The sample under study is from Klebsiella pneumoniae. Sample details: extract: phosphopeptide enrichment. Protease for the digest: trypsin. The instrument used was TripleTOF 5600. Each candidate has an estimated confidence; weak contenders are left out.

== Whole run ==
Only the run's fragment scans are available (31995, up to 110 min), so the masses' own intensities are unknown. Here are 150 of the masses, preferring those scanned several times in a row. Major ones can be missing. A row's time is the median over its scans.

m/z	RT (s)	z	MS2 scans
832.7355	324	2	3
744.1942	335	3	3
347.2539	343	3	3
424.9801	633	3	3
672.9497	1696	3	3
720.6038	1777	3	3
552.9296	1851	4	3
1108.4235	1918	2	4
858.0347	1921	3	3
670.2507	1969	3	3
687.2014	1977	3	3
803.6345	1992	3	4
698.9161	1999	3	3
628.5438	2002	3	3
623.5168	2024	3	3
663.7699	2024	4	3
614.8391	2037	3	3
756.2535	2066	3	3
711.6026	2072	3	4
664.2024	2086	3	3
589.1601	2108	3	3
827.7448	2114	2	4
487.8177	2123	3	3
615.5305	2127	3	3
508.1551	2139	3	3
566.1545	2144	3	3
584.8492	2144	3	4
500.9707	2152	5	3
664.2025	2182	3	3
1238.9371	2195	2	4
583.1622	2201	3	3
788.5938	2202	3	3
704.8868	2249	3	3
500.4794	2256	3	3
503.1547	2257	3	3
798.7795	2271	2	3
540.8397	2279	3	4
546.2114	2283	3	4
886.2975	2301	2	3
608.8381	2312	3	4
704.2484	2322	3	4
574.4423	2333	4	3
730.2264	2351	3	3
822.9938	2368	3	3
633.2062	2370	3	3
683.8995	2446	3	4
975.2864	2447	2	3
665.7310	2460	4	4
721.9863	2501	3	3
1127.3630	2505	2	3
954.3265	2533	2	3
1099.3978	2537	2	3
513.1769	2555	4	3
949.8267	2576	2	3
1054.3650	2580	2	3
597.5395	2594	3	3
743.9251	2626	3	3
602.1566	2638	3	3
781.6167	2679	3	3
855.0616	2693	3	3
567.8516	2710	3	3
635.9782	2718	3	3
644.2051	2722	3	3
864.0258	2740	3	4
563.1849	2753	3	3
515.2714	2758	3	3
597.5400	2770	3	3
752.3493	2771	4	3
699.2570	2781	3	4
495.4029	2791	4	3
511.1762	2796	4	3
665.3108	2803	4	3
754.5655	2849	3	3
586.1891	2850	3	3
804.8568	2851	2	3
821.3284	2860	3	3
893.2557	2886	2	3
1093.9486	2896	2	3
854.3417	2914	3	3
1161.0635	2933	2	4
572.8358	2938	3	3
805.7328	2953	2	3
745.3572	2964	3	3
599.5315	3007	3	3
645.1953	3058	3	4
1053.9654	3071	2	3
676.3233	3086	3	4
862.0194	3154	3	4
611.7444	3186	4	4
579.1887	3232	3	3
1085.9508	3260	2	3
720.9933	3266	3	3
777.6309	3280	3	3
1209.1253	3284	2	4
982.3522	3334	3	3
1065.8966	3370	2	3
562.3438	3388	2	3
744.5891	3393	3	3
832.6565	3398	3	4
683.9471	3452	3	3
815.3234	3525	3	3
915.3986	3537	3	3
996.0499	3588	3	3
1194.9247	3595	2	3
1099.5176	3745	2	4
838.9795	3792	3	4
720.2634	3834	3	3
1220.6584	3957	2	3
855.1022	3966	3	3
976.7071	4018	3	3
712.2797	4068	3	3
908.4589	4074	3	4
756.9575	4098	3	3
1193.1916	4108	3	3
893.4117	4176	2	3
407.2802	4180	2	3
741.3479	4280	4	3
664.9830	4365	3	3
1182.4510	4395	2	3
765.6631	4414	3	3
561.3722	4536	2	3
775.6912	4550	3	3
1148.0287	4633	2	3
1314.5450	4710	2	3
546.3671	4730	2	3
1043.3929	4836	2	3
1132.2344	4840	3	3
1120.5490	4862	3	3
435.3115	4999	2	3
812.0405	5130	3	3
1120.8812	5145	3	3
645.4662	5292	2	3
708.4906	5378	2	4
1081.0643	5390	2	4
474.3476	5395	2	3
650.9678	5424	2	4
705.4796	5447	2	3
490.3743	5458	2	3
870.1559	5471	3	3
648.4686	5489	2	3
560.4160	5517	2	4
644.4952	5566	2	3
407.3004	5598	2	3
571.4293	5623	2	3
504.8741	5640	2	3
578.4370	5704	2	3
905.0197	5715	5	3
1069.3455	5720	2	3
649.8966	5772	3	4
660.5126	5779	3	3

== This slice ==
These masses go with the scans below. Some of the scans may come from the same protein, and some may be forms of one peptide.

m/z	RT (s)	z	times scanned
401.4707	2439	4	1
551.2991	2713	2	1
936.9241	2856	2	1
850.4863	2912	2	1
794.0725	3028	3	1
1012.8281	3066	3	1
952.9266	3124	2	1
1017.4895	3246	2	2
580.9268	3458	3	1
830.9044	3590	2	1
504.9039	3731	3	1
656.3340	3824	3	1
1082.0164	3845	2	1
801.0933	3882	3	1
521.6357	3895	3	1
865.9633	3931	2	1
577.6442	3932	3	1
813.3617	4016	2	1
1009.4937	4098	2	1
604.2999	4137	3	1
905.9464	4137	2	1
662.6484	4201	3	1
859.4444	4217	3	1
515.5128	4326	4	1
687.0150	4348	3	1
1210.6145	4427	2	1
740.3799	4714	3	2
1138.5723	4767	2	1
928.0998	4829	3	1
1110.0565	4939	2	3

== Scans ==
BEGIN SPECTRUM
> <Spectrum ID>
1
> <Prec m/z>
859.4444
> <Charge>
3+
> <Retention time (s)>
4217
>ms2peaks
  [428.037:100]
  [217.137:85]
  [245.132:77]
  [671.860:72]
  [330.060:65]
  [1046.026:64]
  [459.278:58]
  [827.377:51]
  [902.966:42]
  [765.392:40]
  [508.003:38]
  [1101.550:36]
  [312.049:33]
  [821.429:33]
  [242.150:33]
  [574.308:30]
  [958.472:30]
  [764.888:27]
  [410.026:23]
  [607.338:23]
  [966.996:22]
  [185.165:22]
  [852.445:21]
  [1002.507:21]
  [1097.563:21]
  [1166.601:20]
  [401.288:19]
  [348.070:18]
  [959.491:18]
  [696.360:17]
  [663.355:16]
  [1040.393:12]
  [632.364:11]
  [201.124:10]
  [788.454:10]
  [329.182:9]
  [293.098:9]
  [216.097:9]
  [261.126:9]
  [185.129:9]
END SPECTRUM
Assigned peaks:
- y(3) +QRR, 459.278
- y(4) +D, 574.308
- y(11)^2, 607.338
- y(12)^2 +E, 671.860
- y(14)^2 +AD, 764.888
- y(15)^2 +I, 821.429
- y(16)^2 +Y, 902.966
- y(17)^2 +Q, 966.996
- y(18)^2 +A, 1002.507
- y(19)^2 +S, 1046.026
- y(21)^2 +LQ, 1166.601
- b(2) +LM, 245.132
- y(10)-17, 1097.563
- y(12)-17^2, 663.355
- y(17)-17^2, 958.472
- y(20)-17^2, 1101.550
- a(2), 217.137
- internal IA, 185.129
- internal QS, 216.097
- internal LQ, 242.150
- internal LQS, 329.182
- y(14)^2 M+1, 765.392
What it could be:
1. LMLQSAQYIADEVGGVVLDDQRR | 99%
Source protein: Cell division protein ZipA (zipA, A6TC48)

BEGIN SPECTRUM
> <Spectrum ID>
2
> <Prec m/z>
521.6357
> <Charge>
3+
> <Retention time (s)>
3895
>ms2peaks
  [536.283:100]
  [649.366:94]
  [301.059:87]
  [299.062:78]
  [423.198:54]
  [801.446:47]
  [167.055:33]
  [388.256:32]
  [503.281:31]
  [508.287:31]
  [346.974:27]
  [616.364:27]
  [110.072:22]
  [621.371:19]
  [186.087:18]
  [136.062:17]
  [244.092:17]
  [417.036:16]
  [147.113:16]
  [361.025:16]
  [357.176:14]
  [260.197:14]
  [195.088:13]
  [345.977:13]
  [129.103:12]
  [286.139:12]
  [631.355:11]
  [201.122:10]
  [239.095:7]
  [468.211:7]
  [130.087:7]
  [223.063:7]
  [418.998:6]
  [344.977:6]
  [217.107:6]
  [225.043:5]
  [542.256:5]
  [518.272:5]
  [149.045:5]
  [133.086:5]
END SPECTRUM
Assigned peaks:
- y(1) +K, 147.113
- y(2) +L, 260.197
- y(4) +GA, 388.256
- y(5) +D, 503.281
- y(6) +I, 616.364
- y(8) +GQ, 801.446
- b(2) +HG, 195.088
- b(4) +LD, 423.198
- b(5) +I, 536.283
- b(6) +L, 649.366
- y(1)-18, 129.103
- y(1)-17, 130.087
- b(5)-18, 518.272
- b(6)-18, 631.355
- a(5), 508.287
- a(6), 621.371
- internal GQ, 186.087
- internal DGA, 244.092
- internal GLD, 286.139
- internal QID, 357.176
- imm. H, 110.072
What it could be:
1. HGLDILIGQIDGALK | 99%
Source protein: Soluble cytochrome b562 (cybC, A0A377WSS2)

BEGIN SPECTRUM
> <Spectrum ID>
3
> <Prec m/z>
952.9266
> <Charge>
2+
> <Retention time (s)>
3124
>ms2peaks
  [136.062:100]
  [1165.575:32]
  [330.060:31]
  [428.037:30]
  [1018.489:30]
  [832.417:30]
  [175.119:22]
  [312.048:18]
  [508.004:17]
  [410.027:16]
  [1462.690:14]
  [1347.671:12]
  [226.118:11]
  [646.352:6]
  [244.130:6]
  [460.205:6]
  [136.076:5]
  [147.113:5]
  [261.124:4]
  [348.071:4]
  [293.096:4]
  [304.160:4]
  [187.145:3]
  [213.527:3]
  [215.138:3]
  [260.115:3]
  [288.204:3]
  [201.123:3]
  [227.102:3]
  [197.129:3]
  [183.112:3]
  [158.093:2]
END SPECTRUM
Assigned peaks:
- y(1) +R, 175.119
- y(2) +E, 304.160
- y(5) +QTI, 646.352
- y(7) +GE, 832.417
- y(8) +W, 1018.489
- y(9) +F, 1165.575
- b(4), 460.205
- y(1)-17, 158.093
- y(11)-98, 1347.671
- y(12)-98, 1462.690
What it could be:
1. TDKDS[Phospho]LFWGEQTIER | 99%
Source protein: YccJ protein (yccJ, A0A3S4HG79)

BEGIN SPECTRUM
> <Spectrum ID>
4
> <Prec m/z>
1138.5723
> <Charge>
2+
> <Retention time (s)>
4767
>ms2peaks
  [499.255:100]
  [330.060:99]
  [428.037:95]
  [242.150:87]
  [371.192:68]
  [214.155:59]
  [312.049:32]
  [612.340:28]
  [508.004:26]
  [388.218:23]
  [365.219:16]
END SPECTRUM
Assigned peaks:
- y(3) +FAK, 365.219
- b(2) +[Carbamidomethyl]-LA, 242.150
- b(3) +E, 371.192
- b(4) +Q, 499.255
- b(5) +I, 612.340
- a(2), 214.155
What it could be:
1. [Carbamidomethyl]-LAEQIWEEGSDEVLALAFAK | 40%
Source protein: YccJ protein (yccJ, A0A3S4HG79), if the peptide is right

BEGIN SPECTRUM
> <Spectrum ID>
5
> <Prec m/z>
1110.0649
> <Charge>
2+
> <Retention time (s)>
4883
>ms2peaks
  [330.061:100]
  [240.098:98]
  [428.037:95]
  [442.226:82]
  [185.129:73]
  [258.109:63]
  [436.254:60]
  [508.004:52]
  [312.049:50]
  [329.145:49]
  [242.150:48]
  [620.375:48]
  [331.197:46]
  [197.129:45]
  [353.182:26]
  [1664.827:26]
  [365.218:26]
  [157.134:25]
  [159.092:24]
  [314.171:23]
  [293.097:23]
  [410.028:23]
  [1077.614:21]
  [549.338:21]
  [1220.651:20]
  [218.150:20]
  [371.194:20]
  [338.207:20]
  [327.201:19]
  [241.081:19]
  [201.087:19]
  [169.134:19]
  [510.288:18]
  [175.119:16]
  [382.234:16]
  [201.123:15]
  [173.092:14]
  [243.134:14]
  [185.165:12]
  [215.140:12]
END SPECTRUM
Assigned peaks:
- y(2) +AK, 218.150
- y(3) +F, 365.218
- y(4) +A, 436.254
- y(5) +L, 549.338
- y(6) +A, 620.375
- y(12), 1220.651
- y(15) +WEE, 1664.827
- b(2) +LA, 185.129
- b(3) +E, 314.171
- b(4) +Q, 442.226
- y(2)-17, 201.123
- a(2), 157.134
- internal AEQ, 329.145
- internal EQI-18, 353.182
- internal EQI, 371.194
- imm. W, 159.092
What it could be:
1. LAEQIWEEGSDEVLALAFAK | 99%
Source protein: YccJ protein (yccJ, A0A3S4HG79)

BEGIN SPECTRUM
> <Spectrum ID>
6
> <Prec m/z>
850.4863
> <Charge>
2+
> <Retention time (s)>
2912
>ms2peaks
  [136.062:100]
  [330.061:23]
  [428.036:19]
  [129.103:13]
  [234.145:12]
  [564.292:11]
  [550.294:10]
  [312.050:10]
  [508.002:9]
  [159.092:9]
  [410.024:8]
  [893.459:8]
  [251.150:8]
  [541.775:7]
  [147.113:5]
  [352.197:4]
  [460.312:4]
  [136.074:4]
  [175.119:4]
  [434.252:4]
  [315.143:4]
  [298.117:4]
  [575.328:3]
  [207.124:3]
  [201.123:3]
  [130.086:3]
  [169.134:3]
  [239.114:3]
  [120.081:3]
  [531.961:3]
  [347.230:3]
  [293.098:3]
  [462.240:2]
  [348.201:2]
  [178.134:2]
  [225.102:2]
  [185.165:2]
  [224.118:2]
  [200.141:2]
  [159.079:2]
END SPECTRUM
Assigned peaks:
- y(1) +K, 147.113
- y(2) +S, 234.145
- y(3) +L, 347.230
- y(4) +I, 460.312
- b(2) +WQ, 315.143
- b(7), 893.459
- b(9)^2 +PH, 564.292
- y(1)-18, 129.103
- y(1)-17, 130.086
- b(2)-17, 298.117
- imm. W, 159.092
What it could be:
1. WQTHLINPHIILSK | 99%
Source protein: YhbH sigma 54 modulator (yfiA, A6TCK4)

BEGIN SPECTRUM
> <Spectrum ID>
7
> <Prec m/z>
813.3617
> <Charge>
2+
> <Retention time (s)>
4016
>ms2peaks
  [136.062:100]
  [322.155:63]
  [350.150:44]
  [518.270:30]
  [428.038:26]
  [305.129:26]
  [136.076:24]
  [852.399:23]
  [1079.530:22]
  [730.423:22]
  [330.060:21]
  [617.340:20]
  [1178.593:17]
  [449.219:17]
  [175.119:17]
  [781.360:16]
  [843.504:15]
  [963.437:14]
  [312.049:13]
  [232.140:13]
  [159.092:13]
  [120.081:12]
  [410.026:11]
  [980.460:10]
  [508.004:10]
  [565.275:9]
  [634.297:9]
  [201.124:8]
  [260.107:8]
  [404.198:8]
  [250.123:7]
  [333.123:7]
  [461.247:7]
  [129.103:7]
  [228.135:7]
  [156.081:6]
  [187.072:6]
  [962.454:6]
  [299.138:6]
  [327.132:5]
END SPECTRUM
Assigned peaks:
- y(1) +R, 175.119
- y(2) +G, 232.140
- y(5) +GFE, 565.275
- b(2) +WY, 350.150
- b(3) +V, 449.219
- y(6)-98, 634.297
- y(7)-98, 781.360
- y(8)-98, 852.399
- y(9)-98, 980.460
- y(10)-98, 1079.530
- y(11)-98, 1178.593
- a(2), 322.155
- internal EG, 187.072
- internal VQ, 228.135
- imm. F, 120.081
- imm. Y, 136.076
- imm. W, 159.092
What it could be:
1. WYVVQAFS[Phospho]GFEGR | 99%
Source protein: Transcription termination/antitermination protein NusG (nusG, A0A377Y6B5)
Further peaks fit a co-eluting peptide: VALQDAGLSVSDINDVILVGGQTR, charge 3, m/z 814.11; its peaks: y(4) 461.247, y(5) 518.270, y(6) 617.340, y(7) 730.423, y(8) 843.504

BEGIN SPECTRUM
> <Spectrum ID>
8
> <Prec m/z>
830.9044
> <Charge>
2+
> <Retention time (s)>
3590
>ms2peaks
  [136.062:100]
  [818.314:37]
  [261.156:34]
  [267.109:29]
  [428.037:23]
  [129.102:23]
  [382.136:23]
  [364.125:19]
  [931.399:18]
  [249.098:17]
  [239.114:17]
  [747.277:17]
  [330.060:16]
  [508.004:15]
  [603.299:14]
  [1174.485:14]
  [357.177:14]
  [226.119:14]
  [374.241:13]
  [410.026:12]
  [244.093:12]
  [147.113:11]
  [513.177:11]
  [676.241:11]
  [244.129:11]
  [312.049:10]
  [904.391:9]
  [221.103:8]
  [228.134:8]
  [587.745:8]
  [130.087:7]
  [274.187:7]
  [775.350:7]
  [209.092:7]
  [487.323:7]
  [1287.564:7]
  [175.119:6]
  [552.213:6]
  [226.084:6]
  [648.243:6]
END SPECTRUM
Assigned peaks:
- y(1) +K, 147.113
- y(2) +N, 261.156
- y(3) +I, 374.241
- y(4) +L, 487.323
- b(2) +HE, 267.109
- b(3) +D, 382.136
- b(4) +M, 513.177
- b(5) +Y, 676.241
- b(6) +A, 747.277
- b(7) +A, 818.314
- b(8) +I, 931.399
- b(10) +NE, 1174.485
- b(10)^2, 587.745
- b(11) +L, 1287.564
- y(1)-18, 129.102
- y(1)-17, 130.087
- y(2)-17, 244.129
- b(2)-18, 249.098
- b(3)-18, 364.125
- a(2), 239.114
- a(5), 648.243
- internal NE-18, 226.084
- internal IN, 228.134
- internal NE, 244.093
- internal INE, 357.177
What it could be:
1. HEDMYAAINELINK | 99%
Source protein: YhbH sigma 54 modulator (yfiA, A6TCK4)

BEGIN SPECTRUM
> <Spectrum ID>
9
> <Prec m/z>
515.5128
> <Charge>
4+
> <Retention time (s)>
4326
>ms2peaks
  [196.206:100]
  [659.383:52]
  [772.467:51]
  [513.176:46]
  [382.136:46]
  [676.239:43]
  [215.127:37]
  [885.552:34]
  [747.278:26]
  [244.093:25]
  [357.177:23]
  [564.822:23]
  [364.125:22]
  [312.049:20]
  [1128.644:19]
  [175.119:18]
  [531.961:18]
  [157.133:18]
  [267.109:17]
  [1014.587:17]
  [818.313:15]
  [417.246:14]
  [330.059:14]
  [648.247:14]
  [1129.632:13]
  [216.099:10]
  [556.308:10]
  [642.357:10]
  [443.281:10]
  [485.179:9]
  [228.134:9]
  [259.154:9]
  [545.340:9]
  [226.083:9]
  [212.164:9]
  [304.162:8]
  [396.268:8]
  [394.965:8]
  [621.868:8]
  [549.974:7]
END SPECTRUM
Relative to scan 8, this peptide measures about 398.23 Da heavier. Shared peaks include scan 8's b(2), b(3), b(4), b(5), b(6) and b(7). Shifted by that mass: that scan's y(1) to 545.340 (y(4) here), y(2) to 659.383 (y(5) here), y(3) to 772.467 (y(6) here), y(4) to 885.552 (y(7) here).
Assigned peaks:
- y(1) +R, 175.119
- y(2) +E, 304.162
- y(3) +L, 417.246
- y(4) +K, 545.340
- y(5) +N, 659.383
- y(6) +I, 772.467
- y(7) +L, 885.552
- y(7)^2, 443.281
- y(8) +E, 1014.587
- y(9) +N, 1128.644
- y(9)^2, 564.822
- b(2) +HE, 267.109
- b(3) +D, 382.136
- b(4) +M, 513.176
- b(5) +Y, 676.239
- b(6) +A, 747.278
- b(7) +A, 818.313
- y(5)-17, 642.357
- y(9)-17^2, 556.308
- b(3)-18, 364.125
- a(4), 485.179
- a(5), 648.247
- internal NE-28, 216.099
- internal NE-18, 226.083
- internal IN, 228.134
- internal NE, 244.093
- internal INE, 357.177
What it could be:
1. HEDMYAAINELINKLER | 99%
Source protein: YhbH sigma 54 modulator (yfiA, A6TCK4)

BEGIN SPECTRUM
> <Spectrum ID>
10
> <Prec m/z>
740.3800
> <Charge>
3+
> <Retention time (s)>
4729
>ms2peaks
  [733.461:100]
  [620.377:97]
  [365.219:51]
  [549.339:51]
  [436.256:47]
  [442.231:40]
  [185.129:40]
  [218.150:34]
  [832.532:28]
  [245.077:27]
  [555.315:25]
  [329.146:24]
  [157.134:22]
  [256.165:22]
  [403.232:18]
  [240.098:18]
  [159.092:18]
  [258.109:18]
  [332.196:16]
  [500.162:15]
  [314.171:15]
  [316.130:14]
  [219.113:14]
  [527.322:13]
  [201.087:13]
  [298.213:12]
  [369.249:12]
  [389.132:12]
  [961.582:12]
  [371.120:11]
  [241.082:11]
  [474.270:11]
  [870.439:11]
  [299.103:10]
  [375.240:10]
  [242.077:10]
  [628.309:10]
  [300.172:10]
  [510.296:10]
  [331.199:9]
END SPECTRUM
Same neutral mass as scan 5, in a different charge state, but 3 min earlier. Recurring here: that scan's b(2), b(3), b(4), y(2), y(3), y(4), y(5) and y(6).
Assigned peaks:
- y(2) +AK, 218.150
- y(3) +F, 365.219
- y(4) +A, 436.256
- y(5) +L, 549.339
- y(6) +A, 620.377
- y(7) +L, 733.461
- y(8) +V, 832.532
- b(2) +LA, 185.129
- b(3) +E, 314.171
- b(4) +Q, 442.231
- b(5) +I, 555.315
- b(7) +WE, 870.439
- a(2), 157.134
- a(5), 527.322
- internal AE, 201.087
- internal AF, 219.113
- internal EQ-18, 240.098
- internal DE, 245.077
- internal ALA, 256.165
- internal EQ, 258.109
- internal LAL, 298.213
- internal IW, 300.172
- internal WE, 316.130
- internal AEQ, 329.146
- internal LAF, 332.196
- internal LALA, 369.249
- internal EGSD, 389.132
- internal ALAF, 403.232
- imm. W, 159.092
What it could be:
1. LAEQIWEEGSDEVLALAFAK | 99%
Source protein: YccJ protein (yccJ, A0A3S4HG79)

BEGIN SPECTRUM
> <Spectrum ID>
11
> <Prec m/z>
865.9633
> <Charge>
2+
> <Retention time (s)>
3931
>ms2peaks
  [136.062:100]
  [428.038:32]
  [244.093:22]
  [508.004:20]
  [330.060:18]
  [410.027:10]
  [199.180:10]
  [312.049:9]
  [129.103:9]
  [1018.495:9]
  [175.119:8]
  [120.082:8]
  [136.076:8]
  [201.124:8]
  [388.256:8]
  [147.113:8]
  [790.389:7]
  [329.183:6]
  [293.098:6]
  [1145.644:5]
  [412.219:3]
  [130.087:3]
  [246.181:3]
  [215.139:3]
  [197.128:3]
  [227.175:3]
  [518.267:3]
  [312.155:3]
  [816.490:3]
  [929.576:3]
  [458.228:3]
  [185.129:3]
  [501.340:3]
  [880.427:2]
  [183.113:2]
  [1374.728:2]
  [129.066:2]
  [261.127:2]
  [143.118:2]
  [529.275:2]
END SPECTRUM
Assigned peaks:
- y(1) +K, 147.113
- y(2) +V, 246.181
- y(4) +AA, 388.256
- y(5) +I, 501.340
- y(8) +ESV, 816.490
- y(9) +I, 929.576
- y(11) +SE, 1145.644
- b(2) +AG, 129.066
- b(3) +D, 244.093
- b(5) +LT, 458.228
- y(1)-18, 129.103
- y(1)-17, 130.087
What it could be:
1. AGDLTQSEIESVIAAVK | 99%
Source protein: Protein of uncharacterized function (DUF1451) (NCTC9645_03756, A0A2X3DFL9)

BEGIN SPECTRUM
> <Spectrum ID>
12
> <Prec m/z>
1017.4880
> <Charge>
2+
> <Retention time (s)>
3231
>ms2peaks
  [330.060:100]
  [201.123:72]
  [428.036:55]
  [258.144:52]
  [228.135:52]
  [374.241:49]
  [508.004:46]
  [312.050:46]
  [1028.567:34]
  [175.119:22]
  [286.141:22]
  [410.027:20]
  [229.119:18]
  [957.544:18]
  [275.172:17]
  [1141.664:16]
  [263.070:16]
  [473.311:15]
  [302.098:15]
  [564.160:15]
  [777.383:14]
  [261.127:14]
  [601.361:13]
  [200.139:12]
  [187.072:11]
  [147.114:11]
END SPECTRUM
Assigned peaks:
- y(1) +K, 147.114
- y(2) +Q, 275.172
- y(3) +V, 374.241
- y(4) +V, 473.311
- y(5) +Q, 601.361
- y(8) +ENL, 957.544
- y(9) +A, 1028.567
- y(10) +L, 1141.664
- b(2) +DL, 229.119
- b(3) +G, 286.141
- a(2), 201.123
- a(3), 258.144
- internal GE, 187.072
- internal NL-28, 200.139
- internal NL, 228.135
- internal DM[Oxidation], 263.070
- internal GED, 302.098
What it could be:
1. DLGEDM[Oxidation]DTLAENLQVVQK | 99%
Source protein: Soluble cytochrome b562 (cybC, A0A377WSS2)

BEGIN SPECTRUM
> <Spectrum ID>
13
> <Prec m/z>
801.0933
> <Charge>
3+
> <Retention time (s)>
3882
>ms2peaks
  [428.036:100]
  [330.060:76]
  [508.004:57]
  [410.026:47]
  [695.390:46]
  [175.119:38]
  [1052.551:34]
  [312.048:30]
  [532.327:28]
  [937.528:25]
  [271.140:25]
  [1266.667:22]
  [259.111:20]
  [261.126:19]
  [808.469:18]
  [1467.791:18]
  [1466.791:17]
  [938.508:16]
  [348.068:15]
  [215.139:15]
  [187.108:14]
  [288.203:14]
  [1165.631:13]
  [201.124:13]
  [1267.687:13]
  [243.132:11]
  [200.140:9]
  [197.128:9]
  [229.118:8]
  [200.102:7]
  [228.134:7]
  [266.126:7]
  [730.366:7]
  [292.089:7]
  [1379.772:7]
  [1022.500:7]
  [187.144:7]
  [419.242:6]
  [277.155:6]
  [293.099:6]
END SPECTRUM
Assigned peaks:
- y(1) +R, 175.119
- y(2) +I, 288.203
- y(3) +M, 419.242
- y(4) +L, 532.327
- y(5) +Y, 695.390
- y(6) +L, 808.469
- y(7) +E, 937.528
- y(8) +D, 1052.551
- y(9) +L, 1165.631
- y(10) +T, 1266.667
- y(11) +L, 1379.772
- y(12) +S, 1466.791
- b(3) +AAQ, 271.140
- b(10), 1022.500
- y(12) M+1, 1467.791
What it could be:
1. AAQVTQAHQSLTLDELYLMIR | 99%
Source protein: Dihydroxyacetone kinase, C-terminal domain (dhaL, A6TEA7)

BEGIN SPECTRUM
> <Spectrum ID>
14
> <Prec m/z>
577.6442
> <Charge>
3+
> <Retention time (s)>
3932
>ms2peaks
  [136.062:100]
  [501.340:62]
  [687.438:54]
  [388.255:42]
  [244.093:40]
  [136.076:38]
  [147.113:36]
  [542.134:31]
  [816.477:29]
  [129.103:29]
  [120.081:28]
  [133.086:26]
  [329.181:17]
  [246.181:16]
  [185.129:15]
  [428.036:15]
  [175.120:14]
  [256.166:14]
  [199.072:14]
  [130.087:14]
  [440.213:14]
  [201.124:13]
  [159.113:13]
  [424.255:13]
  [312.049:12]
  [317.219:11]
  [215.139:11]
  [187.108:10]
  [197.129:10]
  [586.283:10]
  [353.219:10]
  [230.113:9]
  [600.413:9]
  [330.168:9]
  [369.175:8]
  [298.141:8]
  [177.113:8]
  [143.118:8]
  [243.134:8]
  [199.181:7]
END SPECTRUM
Same neutral mass as scan 11, in a different charge state and at about the same time. Recurring here: scan 11's b(3), y(1), y(2), y(4), y(5) and y(8).
Assigned peaks:
- y(1) +K, 147.113
- y(2) +V, 246.181
- y(3) +A, 317.219
- y(3)^2, 159.113
- y(4) +A, 388.255
- y(5) +I, 501.340
- y(6) +V, 600.413
- y(7) +S, 687.438
- y(8) +E, 816.477
- b(3) +AGD, 244.093
- b(6) +LTQ, 586.283
- y(1)-18, 129.103
- y(1)-17, 130.087
- b(5)-18, 440.213
- internal IA, 185.129
- internal SV, 187.108
- internal LT-18, 197.129
- internal LT, 215.139
- internal TQ, 230.113
- internal EI, 243.134
- internal IAA, 256.166
- internal DLT, 330.168
What it could be:
1. AGDLTQSEIESVIAAVK | 99%
Source protein: Protein of uncharacterized function (DUF1451) (NCTC9645_03756, A0A2X3DFL9)

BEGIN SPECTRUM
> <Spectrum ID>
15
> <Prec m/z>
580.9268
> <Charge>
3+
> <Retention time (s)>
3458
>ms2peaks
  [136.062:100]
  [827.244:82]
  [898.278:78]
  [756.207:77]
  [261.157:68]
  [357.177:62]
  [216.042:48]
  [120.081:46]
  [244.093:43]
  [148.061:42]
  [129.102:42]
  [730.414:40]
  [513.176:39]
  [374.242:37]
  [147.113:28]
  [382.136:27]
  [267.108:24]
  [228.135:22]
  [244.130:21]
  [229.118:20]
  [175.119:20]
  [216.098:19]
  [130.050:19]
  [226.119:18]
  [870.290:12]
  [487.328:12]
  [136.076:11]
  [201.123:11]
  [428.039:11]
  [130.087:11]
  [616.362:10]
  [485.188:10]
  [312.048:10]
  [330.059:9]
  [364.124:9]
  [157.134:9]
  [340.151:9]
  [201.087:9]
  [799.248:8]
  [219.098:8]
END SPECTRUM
Relative to scan 8, the neutral mass is about 79.96 Da heavier. Shared peaks include scan 8's b(2), b(3), b(4), y(1), y(2), y(3) and y(4). Shifted by that mass: that scan's b(5) to 756.207, b(6) to 827.244, b(7) to 898.278.
Assigned peaks:
- y(1) +K, 147.113
- y(2) +N, 261.157
- y(3) +I, 374.242
- y(4) +L, 487.328
- y(5) +E, 616.362
- y(6) +N, 730.414
- b(2) +HE, 267.108
- b(3) +D, 382.136
- b(4) +M, 513.176
- b(5) +Y[Phospho], 756.207
- b(6) +A, 827.244
- b(7) +A, 898.278
- y(1)-18, 129.102
- y(1)-17, 130.087
- y(2)-17, 244.130
- b(3)-18, 364.124
- a(6), 799.248
- a(7), 870.290
- internal NE-28, 216.098
- internal IN, 228.135
- internal NE, 244.093
- internal INE, 357.177
- imm. Y, 136.076
- imm. Y(ph), 216.042
What it could be:
1. HEDMY[Phospho]AAINELINK | 99%
Source protein: YhbH sigma 54 modulator (yfiA, A6TCK4)

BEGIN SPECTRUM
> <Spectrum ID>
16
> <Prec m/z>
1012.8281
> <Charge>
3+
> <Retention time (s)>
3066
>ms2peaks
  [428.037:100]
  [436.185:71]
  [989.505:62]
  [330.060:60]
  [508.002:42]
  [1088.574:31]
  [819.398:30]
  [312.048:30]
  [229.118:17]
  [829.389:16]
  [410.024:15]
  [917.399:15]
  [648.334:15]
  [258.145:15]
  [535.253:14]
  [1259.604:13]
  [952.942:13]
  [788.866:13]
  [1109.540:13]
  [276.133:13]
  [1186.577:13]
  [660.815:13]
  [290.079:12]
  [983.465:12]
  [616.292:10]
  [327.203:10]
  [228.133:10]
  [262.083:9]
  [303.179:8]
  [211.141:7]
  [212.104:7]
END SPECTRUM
Assigned peaks:
- y(3) +C[Carbamidomethyl]EK, 436.185
- y(4) +V, 535.253
- y(5) +L, 648.334
- y(7) +GN, 819.398
- y(9) +GL, 989.505
- y(10) +V, 1088.574
- b(2) +EV, 229.118
- b(13)^2, 788.866
- b(20)^2, 1109.540
- y(2)-18, 258.145
- internal LN, 228.133
- internal C[Carbamidomethyl]E-28, 262.083
- internal FQ, 276.133
- internal C[Carbamidomethyl]E, 290.079
- internal NLV, 327.203
What it could be:
1. EVFQDLNHHGVYHSGEVVGLGNLVC[Carbamidomethyl]EK | 90%
Source protein: Protein of uncharacterized function (DUF1451) (NCTC9645_03756, A0A2X3DFL9)

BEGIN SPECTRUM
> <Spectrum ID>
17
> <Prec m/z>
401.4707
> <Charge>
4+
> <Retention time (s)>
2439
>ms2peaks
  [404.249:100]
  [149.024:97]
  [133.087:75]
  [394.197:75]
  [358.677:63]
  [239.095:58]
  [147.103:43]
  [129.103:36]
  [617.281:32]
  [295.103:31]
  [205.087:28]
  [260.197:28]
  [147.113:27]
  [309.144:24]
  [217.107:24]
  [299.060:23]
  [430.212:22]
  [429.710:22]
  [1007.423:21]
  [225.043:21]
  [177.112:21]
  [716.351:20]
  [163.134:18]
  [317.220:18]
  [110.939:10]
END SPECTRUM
Assigned peaks:
- y(1) +K, 147.113
- y(2) +L, 260.197
- y(3) +G, 317.220
- y(4) +S, 404.249
- b(6), 617.281
- b(6)^2, 309.144
- b(7) +V, 716.351
- b(7)^2, 358.677
- b(8)^2 +A, 394.197
- b(9)^2 +A, 429.710
- a(2), 129.103
- b(9)^2 M+1, 430.212
What it could be:
1. GVHEGHVAAEVISGLK | 99%
Source protein: Dihydrolipoyl dehydrogenase (KPZU09_39570, A0A919LPA2)

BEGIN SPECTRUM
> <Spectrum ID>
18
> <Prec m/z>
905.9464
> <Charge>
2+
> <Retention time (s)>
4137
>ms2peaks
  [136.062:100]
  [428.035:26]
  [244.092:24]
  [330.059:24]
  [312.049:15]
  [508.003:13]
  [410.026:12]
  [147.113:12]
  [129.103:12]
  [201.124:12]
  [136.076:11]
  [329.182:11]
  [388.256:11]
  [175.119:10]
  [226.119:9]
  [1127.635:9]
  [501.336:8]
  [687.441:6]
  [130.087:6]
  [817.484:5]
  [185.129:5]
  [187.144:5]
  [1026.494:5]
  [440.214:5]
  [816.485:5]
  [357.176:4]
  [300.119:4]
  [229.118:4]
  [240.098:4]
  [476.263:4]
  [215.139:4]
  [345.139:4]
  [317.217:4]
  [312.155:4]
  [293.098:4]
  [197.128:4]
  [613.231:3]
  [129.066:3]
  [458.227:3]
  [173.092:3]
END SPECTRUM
Compared with scan 11, this peptide measures about 79.97 Da heavier. Shared peaks include that scan's b(2), b(3), b(5), y(1), y(4), y(5) and y(8).
Assigned peaks:
- y(1) +K, 147.113
- y(3) +AV, 317.217
- y(4) +A, 388.256
- y(5) +I, 501.336
- y(7) +SV, 687.441
- y(8) +E, 816.485
- b(2) +AG, 129.066
- b(3) +D, 244.092
- b(4) +L, 357.176
- b(5) +T, 458.227
- y(1)-18, 129.103
- y(1)-17, 130.087
- y(11)-98, 1127.635
- b(5)-18, 440.214
- a(4), 329.182
What it could be:
1. AGDLTQS[Phospho]EIESVIAAVK | 98%
Source protein: Protein of uncharacterized function (DUF1451) (NCTC9645_03756, A0A2X3DFL9)

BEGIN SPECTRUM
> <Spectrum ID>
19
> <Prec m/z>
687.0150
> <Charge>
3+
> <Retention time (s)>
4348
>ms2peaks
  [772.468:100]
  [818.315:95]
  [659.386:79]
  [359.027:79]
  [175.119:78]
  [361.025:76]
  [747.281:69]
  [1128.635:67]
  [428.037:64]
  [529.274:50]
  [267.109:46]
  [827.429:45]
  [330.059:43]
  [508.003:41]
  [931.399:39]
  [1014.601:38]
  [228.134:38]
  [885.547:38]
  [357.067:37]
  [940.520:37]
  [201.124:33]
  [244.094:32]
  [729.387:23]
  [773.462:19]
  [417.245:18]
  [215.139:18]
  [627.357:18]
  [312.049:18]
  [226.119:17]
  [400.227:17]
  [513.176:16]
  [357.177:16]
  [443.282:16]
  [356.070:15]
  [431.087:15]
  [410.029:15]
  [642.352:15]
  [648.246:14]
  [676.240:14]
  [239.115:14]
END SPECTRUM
Same neutral mass as scan 9, at another charge and at about the same time. The peaks in common include scan 9's y(1), y(3), y(5), y(6), y(7), y(7)^2, y(8) and y(9).
Assigned peaks:
- y(1) +R, 175.119
- y(3) +LE, 417.245
- y(5) +NK, 659.386
- y(6) +I, 772.468
- y(7) +L, 885.547
- y(7)^2, 443.282
- y(8) +E, 1014.601
- y(9) +N, 1128.635
- b(2) +HE, 267.109
- b(4) +DM, 513.176
- b(5) +Y, 676.240
- b(6) +A, 747.281
- b(7) +A, 818.315
- b(8) +I, 931.399
- y(5)-17, 642.352
- a(2), 239.115
- a(5), 648.246
- internal IN, 228.134
- internal NE, 244.094
- internal INE, 357.177
What it could be:
1. HEDMYAAINELINKLER | 99%
Source protein: YhbH sigma 54 modulator (yfiA, A6TCK4)

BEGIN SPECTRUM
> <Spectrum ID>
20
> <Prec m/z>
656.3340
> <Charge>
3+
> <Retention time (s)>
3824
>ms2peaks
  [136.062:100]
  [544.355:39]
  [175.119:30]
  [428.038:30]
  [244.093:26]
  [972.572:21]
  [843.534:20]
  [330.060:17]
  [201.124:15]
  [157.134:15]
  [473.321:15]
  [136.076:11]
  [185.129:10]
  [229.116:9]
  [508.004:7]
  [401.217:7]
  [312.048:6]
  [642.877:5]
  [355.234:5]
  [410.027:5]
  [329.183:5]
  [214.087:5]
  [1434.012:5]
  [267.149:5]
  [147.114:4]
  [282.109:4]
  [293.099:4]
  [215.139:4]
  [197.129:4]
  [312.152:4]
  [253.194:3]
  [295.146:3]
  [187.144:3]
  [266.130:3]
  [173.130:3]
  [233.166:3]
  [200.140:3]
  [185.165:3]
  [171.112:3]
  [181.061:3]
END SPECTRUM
Against scan 18, this peptide measures about 156.10 Da heavier. Recurring here: that scan's b(3). Shifted by that mass: that scan's y(3) to 473.321 (y(4) here), y(4) to 544.355 (y(5) here), y(7) to 843.534 (y(8) here), y(8) to 972.572 (y(9) here).
Assigned peaks:
- y(1) +R, 175.119
- y(4) +AVK, 473.321
- y(5) +A, 544.355
- y(8) +SVI, 843.534
- y(9) +E, 972.572
- b(3) +AGD, 244.093
- internal VIAA, 355.234
What it could be:
1. AGDLTQS[Phospho]EIESVIAAVKR | 50%
2. AGDLT[Phospho]QSEIESVIAAVKR | 35%
Source protein: Protein of uncharacterized function (DUF1451) (NCTC9645_03756, A0A2X3DFL9)

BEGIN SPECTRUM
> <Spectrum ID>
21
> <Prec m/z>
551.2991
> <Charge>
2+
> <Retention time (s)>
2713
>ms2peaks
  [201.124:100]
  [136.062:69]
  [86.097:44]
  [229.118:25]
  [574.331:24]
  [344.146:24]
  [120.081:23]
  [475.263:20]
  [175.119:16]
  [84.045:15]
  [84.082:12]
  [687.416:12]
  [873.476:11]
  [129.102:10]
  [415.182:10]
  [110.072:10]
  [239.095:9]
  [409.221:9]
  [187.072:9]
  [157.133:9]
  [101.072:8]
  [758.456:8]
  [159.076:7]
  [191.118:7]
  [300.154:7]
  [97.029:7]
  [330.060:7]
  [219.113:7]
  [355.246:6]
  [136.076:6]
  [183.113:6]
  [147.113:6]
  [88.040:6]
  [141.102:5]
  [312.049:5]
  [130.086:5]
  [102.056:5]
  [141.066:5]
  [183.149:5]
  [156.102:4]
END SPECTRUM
Assigned peaks:
- y(1) +R, 175.119
- y(4) +TQA, 475.263
- y(5) +V, 574.331
- y(6) +L, 687.416
- y(7) +A, 758.456
- y(8) +D, 873.476
- b(2) +DI, 229.118
- b(3) +D, 344.146
- b(4) +A, 415.182
- a(1), 88.040
- a(2), 201.124
- internal DA-28, 159.076
- internal DA, 187.072
- internal IDA, 300.154
- imm. Q-17, 84.045
- imm. L/I, 86.097
- imm. Q, 101.072
What it could be:
1. DIDALVTQAR | 99%
Source protein: Protein of uncharacterized function (DUF1451) (NCTC9645_03756, A0A2X3DFL9)

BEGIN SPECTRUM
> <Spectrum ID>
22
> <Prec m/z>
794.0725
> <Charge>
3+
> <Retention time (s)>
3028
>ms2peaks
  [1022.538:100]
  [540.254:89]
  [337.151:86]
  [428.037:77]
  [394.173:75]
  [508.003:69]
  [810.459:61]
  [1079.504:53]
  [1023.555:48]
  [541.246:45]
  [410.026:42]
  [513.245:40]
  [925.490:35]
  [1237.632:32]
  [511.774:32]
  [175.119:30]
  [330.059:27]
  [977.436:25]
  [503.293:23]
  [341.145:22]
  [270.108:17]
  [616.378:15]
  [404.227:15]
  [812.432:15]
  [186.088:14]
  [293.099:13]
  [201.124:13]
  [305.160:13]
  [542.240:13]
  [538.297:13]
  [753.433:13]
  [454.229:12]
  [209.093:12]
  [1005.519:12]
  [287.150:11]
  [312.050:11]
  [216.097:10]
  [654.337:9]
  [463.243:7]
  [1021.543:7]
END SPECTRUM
Assigned peaks:
- y(1) +R, 175.119
- y(4) +ASA, 404.227
- y(5) +V, 503.293
- y(6) +L, 616.378
- y(7) +H, 753.433
- y(8) +G, 810.459
- y(9) +N[Deamidated], 925.490
- y(9)^2, 463.243
- y(10) +P, 1022.538
- y(10)^2, 511.774
- y(12) +NT, 1237.632
- y(10)-17, 1005.519
- b(2)-18, 209.093
- b(3)-18, 337.151
- b(4)-18, 394.173
- b(5)-18, 541.246
- internal QG, 186.088
- internal NT, 216.097
- internal PN[Deamidated]G, 270.108
What it could be:
1. EPQGFIADATINTPN[Deamidated]GHLVASAR | 90%
Source protein: YhbH sigma 54 modulator (yfiA, A6TCK4)

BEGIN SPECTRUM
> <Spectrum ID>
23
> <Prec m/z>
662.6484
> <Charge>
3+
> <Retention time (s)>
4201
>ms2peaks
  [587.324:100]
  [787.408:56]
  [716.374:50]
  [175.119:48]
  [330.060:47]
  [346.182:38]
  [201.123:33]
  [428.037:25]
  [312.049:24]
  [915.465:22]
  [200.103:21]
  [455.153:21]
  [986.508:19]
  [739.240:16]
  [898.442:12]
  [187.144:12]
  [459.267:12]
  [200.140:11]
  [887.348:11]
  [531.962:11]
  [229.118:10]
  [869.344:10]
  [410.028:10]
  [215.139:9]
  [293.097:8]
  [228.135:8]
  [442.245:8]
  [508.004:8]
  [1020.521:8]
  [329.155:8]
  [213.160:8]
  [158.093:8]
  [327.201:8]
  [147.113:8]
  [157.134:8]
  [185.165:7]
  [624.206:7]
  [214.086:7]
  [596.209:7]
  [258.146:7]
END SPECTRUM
Assigned peaks:
- y(1) +R, 175.119
- y(3) +GN, 346.182
- y(4) +L, 459.267
- y(6) +GA, 587.324
- y(7) +E, 716.374
- y(8) +A, 787.408
- y(9) +Q, 915.465
- y(10) +A, 986.508
- b(8), 887.348
- y(1)-17, 158.093
- y(3)-17, 329.155
- y(4)-17, 442.245
- y(9)-17, 898.442
- b(5)-18, 455.153
- b(8)-18, 869.344
- internal AQ, 200.103
- internal DL-28, 201.123
- internal DL, 229.118
What it could be:
1. EDGNGWDLLAQAEGALGNR | 99%
Source protein: Beta-barrel assembly-enhancing protease (yggG_1, A0A377XER0)

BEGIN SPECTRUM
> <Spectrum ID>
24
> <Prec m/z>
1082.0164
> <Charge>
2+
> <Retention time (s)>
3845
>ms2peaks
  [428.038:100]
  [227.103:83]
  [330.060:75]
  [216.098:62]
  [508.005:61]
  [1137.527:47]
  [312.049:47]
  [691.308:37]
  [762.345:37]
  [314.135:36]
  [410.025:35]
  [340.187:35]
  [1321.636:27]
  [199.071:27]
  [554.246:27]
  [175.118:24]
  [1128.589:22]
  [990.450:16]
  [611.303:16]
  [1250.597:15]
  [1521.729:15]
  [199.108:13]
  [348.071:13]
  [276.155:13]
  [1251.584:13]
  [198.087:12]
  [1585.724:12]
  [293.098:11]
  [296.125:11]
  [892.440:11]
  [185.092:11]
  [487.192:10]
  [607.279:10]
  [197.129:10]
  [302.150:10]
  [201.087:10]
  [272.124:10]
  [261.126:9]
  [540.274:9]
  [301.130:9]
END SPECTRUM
Assigned peaks:
- y(2) +EK, 276.155
- y(4) +YD, 554.246
- y(5) +H, 691.308
- y(6) +A, 762.345
- y(8) +EV, 990.450
- y(9) +F, 1137.527
- y(10) +I, 1250.597
- y(11) +A, 1321.636
- y(13) +AE, 1521.729
- b(2) +NT, 216.098
- b(2)-18, 198.087
- b(2)-17, 199.071
- internal AEA, 272.124
- internal SPE-18, 296.125
- internal SPE, 314.135
- internal PEI, 340.187
- internal AHYD, 487.192
- internal PEIAEA, 611.303
What it could be:
1. NTSPEIAEAIFEVAHYDEK | 99%
Source protein: YccJ protein (yccJ, A0A3S4HG79)

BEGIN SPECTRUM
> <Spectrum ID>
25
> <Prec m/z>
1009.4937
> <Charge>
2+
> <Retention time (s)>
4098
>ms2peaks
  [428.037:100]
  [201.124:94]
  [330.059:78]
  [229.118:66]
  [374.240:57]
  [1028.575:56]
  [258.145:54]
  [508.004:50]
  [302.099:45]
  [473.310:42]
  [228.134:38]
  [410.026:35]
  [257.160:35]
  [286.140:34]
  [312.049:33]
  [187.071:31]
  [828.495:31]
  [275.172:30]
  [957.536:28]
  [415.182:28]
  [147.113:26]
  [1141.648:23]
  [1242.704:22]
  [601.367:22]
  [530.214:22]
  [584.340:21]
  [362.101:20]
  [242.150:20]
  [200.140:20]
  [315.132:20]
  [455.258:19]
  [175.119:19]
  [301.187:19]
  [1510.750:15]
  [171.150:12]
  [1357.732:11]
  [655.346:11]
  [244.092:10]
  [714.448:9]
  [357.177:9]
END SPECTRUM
Relative to scan 12, the neutral mass is about 15.99 Da lighter. The peaks in common include that scan's y(1), y(2), y(3), y(4), y(5), y(8), y(9) and y(10).
Assigned peaks:
- y(1) +K, 147.113
- y(2) +Q, 275.172
- y(3) +V, 374.240
- y(4) +V, 473.310
- y(5) +Q, 601.367
- y(6) +L, 714.448
- y(7) +N, 828.495
- y(8) +E, 957.536
- y(9) +A, 1028.575
- y(10) +L, 1141.648
- y(11) +T, 1242.704
- y(12) +D, 1357.732
- b(2) +DL, 229.118
- b(3) +G, 286.140
- b(4) +E, 415.182
- b(5) +D, 530.214
- y(2)-18, 257.160
- y(5)-17, 584.340
- a(2), 201.124
- a(3), 258.145
- internal GE, 187.071
- internal NL-28, 200.140
- internal NL, 228.134
- internal LQ, 242.150
- internal EN, 244.092
- internal GED, 302.099
- internal AEN, 315.132
- internal ENL, 357.177
- internal DMD, 362.101
- internal NLQV, 455.258
What it could be:
1. DLGEDMDTLAENLQVVQK | 99%
Source protein: Soluble cytochrome b562 (cybC, A0A377WSS2)

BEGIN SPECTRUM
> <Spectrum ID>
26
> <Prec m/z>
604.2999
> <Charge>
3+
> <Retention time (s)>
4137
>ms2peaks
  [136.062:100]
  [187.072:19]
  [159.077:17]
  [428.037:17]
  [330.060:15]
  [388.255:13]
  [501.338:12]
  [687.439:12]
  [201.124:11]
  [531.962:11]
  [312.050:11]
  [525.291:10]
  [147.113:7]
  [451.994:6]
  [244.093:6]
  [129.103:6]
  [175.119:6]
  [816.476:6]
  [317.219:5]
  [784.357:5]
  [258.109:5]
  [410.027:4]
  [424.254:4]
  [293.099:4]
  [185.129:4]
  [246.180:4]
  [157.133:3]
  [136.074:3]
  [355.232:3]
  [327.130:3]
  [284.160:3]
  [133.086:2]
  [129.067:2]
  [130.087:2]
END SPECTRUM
The same neutral mass as scan 18, at another charge and at about the same time. Recurring here: that scan's b(2), b(3), y(1), y(3), y(4), y(5), y(7) and y(8).
Assigned peaks:
- y(1) +K, 147.113
- y(2) +V, 246.180
- y(3) +A, 317.219
- y(4) +A, 388.255
- y(5) +I, 501.338
- y(7) +SV, 687.439
- y(8) +E, 816.476
- b(2) +AG, 129.067
- b(3) +D, 244.093
- y(1)-18, 129.103
- y(1)-17, 130.087
- b(8)-98, 784.357
- internal VIAA, 355.232
What it could be:
1. AGDLTQS[Phospho]EIESVIAAVK | 60%
2. AGDLT[Phospho]QSEIESVIAAVK | 40%
Source protein: Protein of uncharacterized function (DUF1451) (NCTC9645_03756, A0A2X3DFL9)

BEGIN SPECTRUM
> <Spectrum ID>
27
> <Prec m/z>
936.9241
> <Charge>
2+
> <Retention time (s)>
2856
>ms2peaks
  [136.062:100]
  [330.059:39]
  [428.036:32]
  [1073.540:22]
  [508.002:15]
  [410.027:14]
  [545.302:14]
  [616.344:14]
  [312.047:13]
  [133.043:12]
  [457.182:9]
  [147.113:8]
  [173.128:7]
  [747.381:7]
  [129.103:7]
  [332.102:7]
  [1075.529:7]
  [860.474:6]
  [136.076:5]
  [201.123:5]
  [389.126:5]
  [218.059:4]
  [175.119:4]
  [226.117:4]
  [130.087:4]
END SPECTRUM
Assigned peaks:
- y(1) +K, 147.113
- y(5), 545.302
- y(6) +A, 616.344
- y(7) +M, 747.381
- y(8) +L, 860.474
- b(2) +TV, 201.123
- y(1)-18, 129.103
- y(1)-17, 130.087
- y(11)-98, 1073.540
- a(2), 173.128
- internal C[Carbamidomethyl]GN, 332.102
- internal C[Carbamidomethyl]GNG, 389.126
- imm. C(cam), 133.043
What it could be:
1. TVC[Carbamidomethyl]GNGIGS[Phospho]SLMAANNVK | 50%
2. TVC[Carbamidomethyl]GNGIGSS[Phospho]LMAANNVK | 35%
Source protein: PTS sugar transporter subunit IIB (IE979_20785, A0A927DLH6)

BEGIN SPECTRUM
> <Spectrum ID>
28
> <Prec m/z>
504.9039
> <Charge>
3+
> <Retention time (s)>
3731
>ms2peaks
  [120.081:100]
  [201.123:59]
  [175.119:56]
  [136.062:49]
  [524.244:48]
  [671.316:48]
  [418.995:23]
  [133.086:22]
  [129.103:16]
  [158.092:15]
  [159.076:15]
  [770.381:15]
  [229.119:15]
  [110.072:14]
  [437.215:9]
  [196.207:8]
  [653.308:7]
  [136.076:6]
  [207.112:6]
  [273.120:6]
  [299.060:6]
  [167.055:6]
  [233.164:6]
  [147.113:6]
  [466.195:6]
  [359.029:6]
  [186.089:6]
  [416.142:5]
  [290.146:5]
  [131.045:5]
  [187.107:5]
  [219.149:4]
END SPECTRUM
Assigned peaks:
- y(1) +R, 175.119
- y(2) +D, 290.146
- y(3) +F, 437.215
- y(4) +S, 524.244
- y(5) +F, 671.316
- y(6) +V, 770.381
- b(2) +DL, 229.119
- y(1)-17, 158.092
- y(2)-17, 273.120
- y(5)-18, 653.308
- a(2), 201.123
- internal NA, 186.089
- internal NADD, 416.142
- imm. F, 120.081
What it could be:
1. DLNADDVVFSFDR | 99%
Source protein: ABC transporter substrate-binding protein (FXN67_10710, A0A485VWE4)

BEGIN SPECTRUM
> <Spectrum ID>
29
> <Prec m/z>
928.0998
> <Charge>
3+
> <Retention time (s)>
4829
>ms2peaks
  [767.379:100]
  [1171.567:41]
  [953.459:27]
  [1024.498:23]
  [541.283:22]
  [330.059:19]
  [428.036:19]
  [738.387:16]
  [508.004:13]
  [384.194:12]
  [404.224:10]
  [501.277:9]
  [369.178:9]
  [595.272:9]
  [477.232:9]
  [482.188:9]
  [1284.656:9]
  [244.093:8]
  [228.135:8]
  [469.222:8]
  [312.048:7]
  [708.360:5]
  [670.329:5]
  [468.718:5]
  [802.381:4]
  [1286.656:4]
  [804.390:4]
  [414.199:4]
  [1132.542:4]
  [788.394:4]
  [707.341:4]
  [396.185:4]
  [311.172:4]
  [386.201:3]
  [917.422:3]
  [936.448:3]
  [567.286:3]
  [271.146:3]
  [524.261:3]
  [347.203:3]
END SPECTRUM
Assigned peaks:
- y(3) +ATR, 347.203
- y(4) +G, 404.224
- y(5) +H, 541.283
- y(5)^2, 271.146
- y(6) +E, 670.329
- y(7) +P, 767.379
- y(7)^2, 384.194
- y(8) +W, 953.459
- y(8)^2, 477.232
- y(9) +A, 1024.498
- y(10) +F, 1171.567
- y(11) +I, 1284.656
- b(3) +LGG, 228.135
- b(5) +GE, 414.199
- b(8) +LNF, 788.394
- y(5)-17, 524.261
- y(8)-17^2, 468.718
- b(5)-18, 396.185
- a(5), 386.201
- internal GGE, 244.093
What it could be:
1. LGGGELNFSS[Phospho]DIDLIFAWPEHGATR | 50%
2. LGGGELNFS[Phospho]SDIDLIFAWPEHGATR | 45%
Source protein: Bifunctional glutamine synthetase adenylyltransferase/adenylyl-removing enzyme (glnE, A6TE32)

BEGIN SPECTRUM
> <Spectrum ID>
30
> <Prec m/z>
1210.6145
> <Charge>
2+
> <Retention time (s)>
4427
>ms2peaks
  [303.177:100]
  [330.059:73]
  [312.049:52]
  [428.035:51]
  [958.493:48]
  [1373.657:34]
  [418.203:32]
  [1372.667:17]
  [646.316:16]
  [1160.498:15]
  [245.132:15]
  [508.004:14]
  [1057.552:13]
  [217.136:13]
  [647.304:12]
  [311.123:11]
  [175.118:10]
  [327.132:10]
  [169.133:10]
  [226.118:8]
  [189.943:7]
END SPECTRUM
Relative to scan 1, this peptide measures about 156.10 Da lighter. Shared peaks include scan 1's b(2). Moved by the same mass: scan 1's y(3) to 303.177 (y(2) here), y(4) to 418.203 (y(3) here).
Assigned peaks:
- y(1) +R, 175.118
- y(2) +Q, 303.177
- y(3) +D, 418.203
- y(5) +LD, 646.316
- y(9), 958.493
- y(10) +V, 1057.552
- y(13) +ADE, 1372.667
- b(2) +LM, 245.132
- a(2), 217.136
What it could be:
1. LMLQSAQYIADEVGGVVLDDQR | 90%
Source protein: Cell division protein ZipA (zipA, A6TC48)

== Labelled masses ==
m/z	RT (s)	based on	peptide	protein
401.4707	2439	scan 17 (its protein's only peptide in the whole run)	GVHEGHVAAEVISGLK	Dihydrolipoyl dehydrogenase (A0A919LPA2) (rests on one peptide)
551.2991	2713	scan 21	DIDALVTQAR	Protein of uncharacterized function (DUF1451) (A0A2X3DFL9)
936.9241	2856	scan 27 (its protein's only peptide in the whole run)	TVC[Carbamidomethyl]GNGIGS[Phospho]SLMAANNVK (site uncertain)	PTS sugar transporter subunit IIB (A0A927DLH6) (rests on one peptide)
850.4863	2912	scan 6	WQTHLINPHIILSK	yfiA
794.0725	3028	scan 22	EPQGFIADATINTPN[Deamidated]GHLVASAR	yfiA
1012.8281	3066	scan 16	EVFQDLNHHGVYHSGEVVGLGNLVC[Carbamidomethyl]EK	Protein of uncharacterized function (DUF1451) (A0A2X3DFL9)
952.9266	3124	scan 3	TDKDS[Phospho]LFWGEQTIER	yccJ
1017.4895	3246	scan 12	DLGEDM[Oxidation]DTLAENLQVVQK	cybC
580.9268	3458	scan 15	HEDMY[Phospho]AAINELINK	yfiA
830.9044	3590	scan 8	HEDMYAAINELINK	yfiA
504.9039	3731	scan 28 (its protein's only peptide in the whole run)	DLNADDVVFSFDR	ABC transporter substrate-binding protein (A0A485VWE4) (rests on one peptide)
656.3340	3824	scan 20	AGDLTQS[Phospho]EIESVIAAVKR (site uncertain)	Protein of uncharacterized function (DUF1451) (A0A2X3DFL9)
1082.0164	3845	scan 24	NTSPEIAEAIFEVAHYDEK	yccJ
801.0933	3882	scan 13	AAQVTQAHQSLTLDELYLMIR	dhaL
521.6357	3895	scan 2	HGLDILIGQIDGALK	cybC
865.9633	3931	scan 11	AGDLTQSEIESVIAAVK	Protein of uncharacterized function (DUF1451) (A0A2X3DFL9)
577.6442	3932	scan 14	AGDLTQSEIESVIAAVK	Protein of uncharacterized function (DUF1451) (A0A2X3DFL9)
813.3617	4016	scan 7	WYVVQAFS[Phospho]GFEGR	nusG
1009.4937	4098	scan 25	DLGEDMDTLAENLQVVQK	cybC
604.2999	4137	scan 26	AGDLTQS[Phospho]EIESVIAAVK (site uncertain)	Protein of uncharacterized function (DUF1451) (A0A2X3DFL9)
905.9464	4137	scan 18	AGDLTQS[Phospho]EIESVIAAVK	Protein of uncharacterized function (DUF1451) (A0A2X3DFL9)
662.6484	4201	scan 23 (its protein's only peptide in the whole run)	EDGNGWDLLAQAEGALGNR	Beta-barrel assembly-enhancing protease (A0A377XER0) (rests on one peptide)
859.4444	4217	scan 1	LMLQSAQYIADEVGGVVLDDQRR	zipA
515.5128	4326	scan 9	HEDMYAAINELINKLER	yfiA
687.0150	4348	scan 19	HEDMYAAINELINKLER	yfiA
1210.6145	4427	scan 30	LMLQSAQYIADEVGGVVLDDQR	zipA
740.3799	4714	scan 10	LAEQIWEEGSDEVLALAFAK	yccJ
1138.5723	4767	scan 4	[Carbamidomethyl]-LAEQIWEEGSDEVLALAFAK (only a guess)	yccJ, if the peptide is right
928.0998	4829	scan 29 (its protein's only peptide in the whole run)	LGGGELNFSS[Phospho]DIDLIFAWPEHGATR (site uncertain)	glnE (rests on one peptide)
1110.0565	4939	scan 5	LAEQIWEEGSDEVLALAFAK	yccJ

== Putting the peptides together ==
- Scans 1 and 30: 2 peptides of Cell division protein ZipA (zipA, A6TC48). These scans cover residues 309-331 of its 353 residues.
- Scans 2, 12 and 25: 2 peptides of Soluble cytochrome b562 (cybC, A0A377WSS2). These scans cover residues 24-41 and 85-99 of its 128 residues.
- Scans 3, 5, 10 and 24: 3 peptides of YccJ protein (yccJ, A0A3S4HG79). These scans cover residues 19-72 of its 88 residues. Scan 4 may belong here too.
- Scans 6, 8, 9, 15, 19 and 22: 4 peptides of YhbH sigma 54 modulator (yfiA, A6TCK4). These scans cover residues 28-81 of its 109 residues.
- Scans 11, 14, 16, 18, 20, 21 and 26: 4 peptides of Protein of uncharacterized function (DUF1451) (NCTC9645_03756, A0A2X3DFL9). These scans cover residues 26-35, 41-58 and 104-130 of its 182 residues.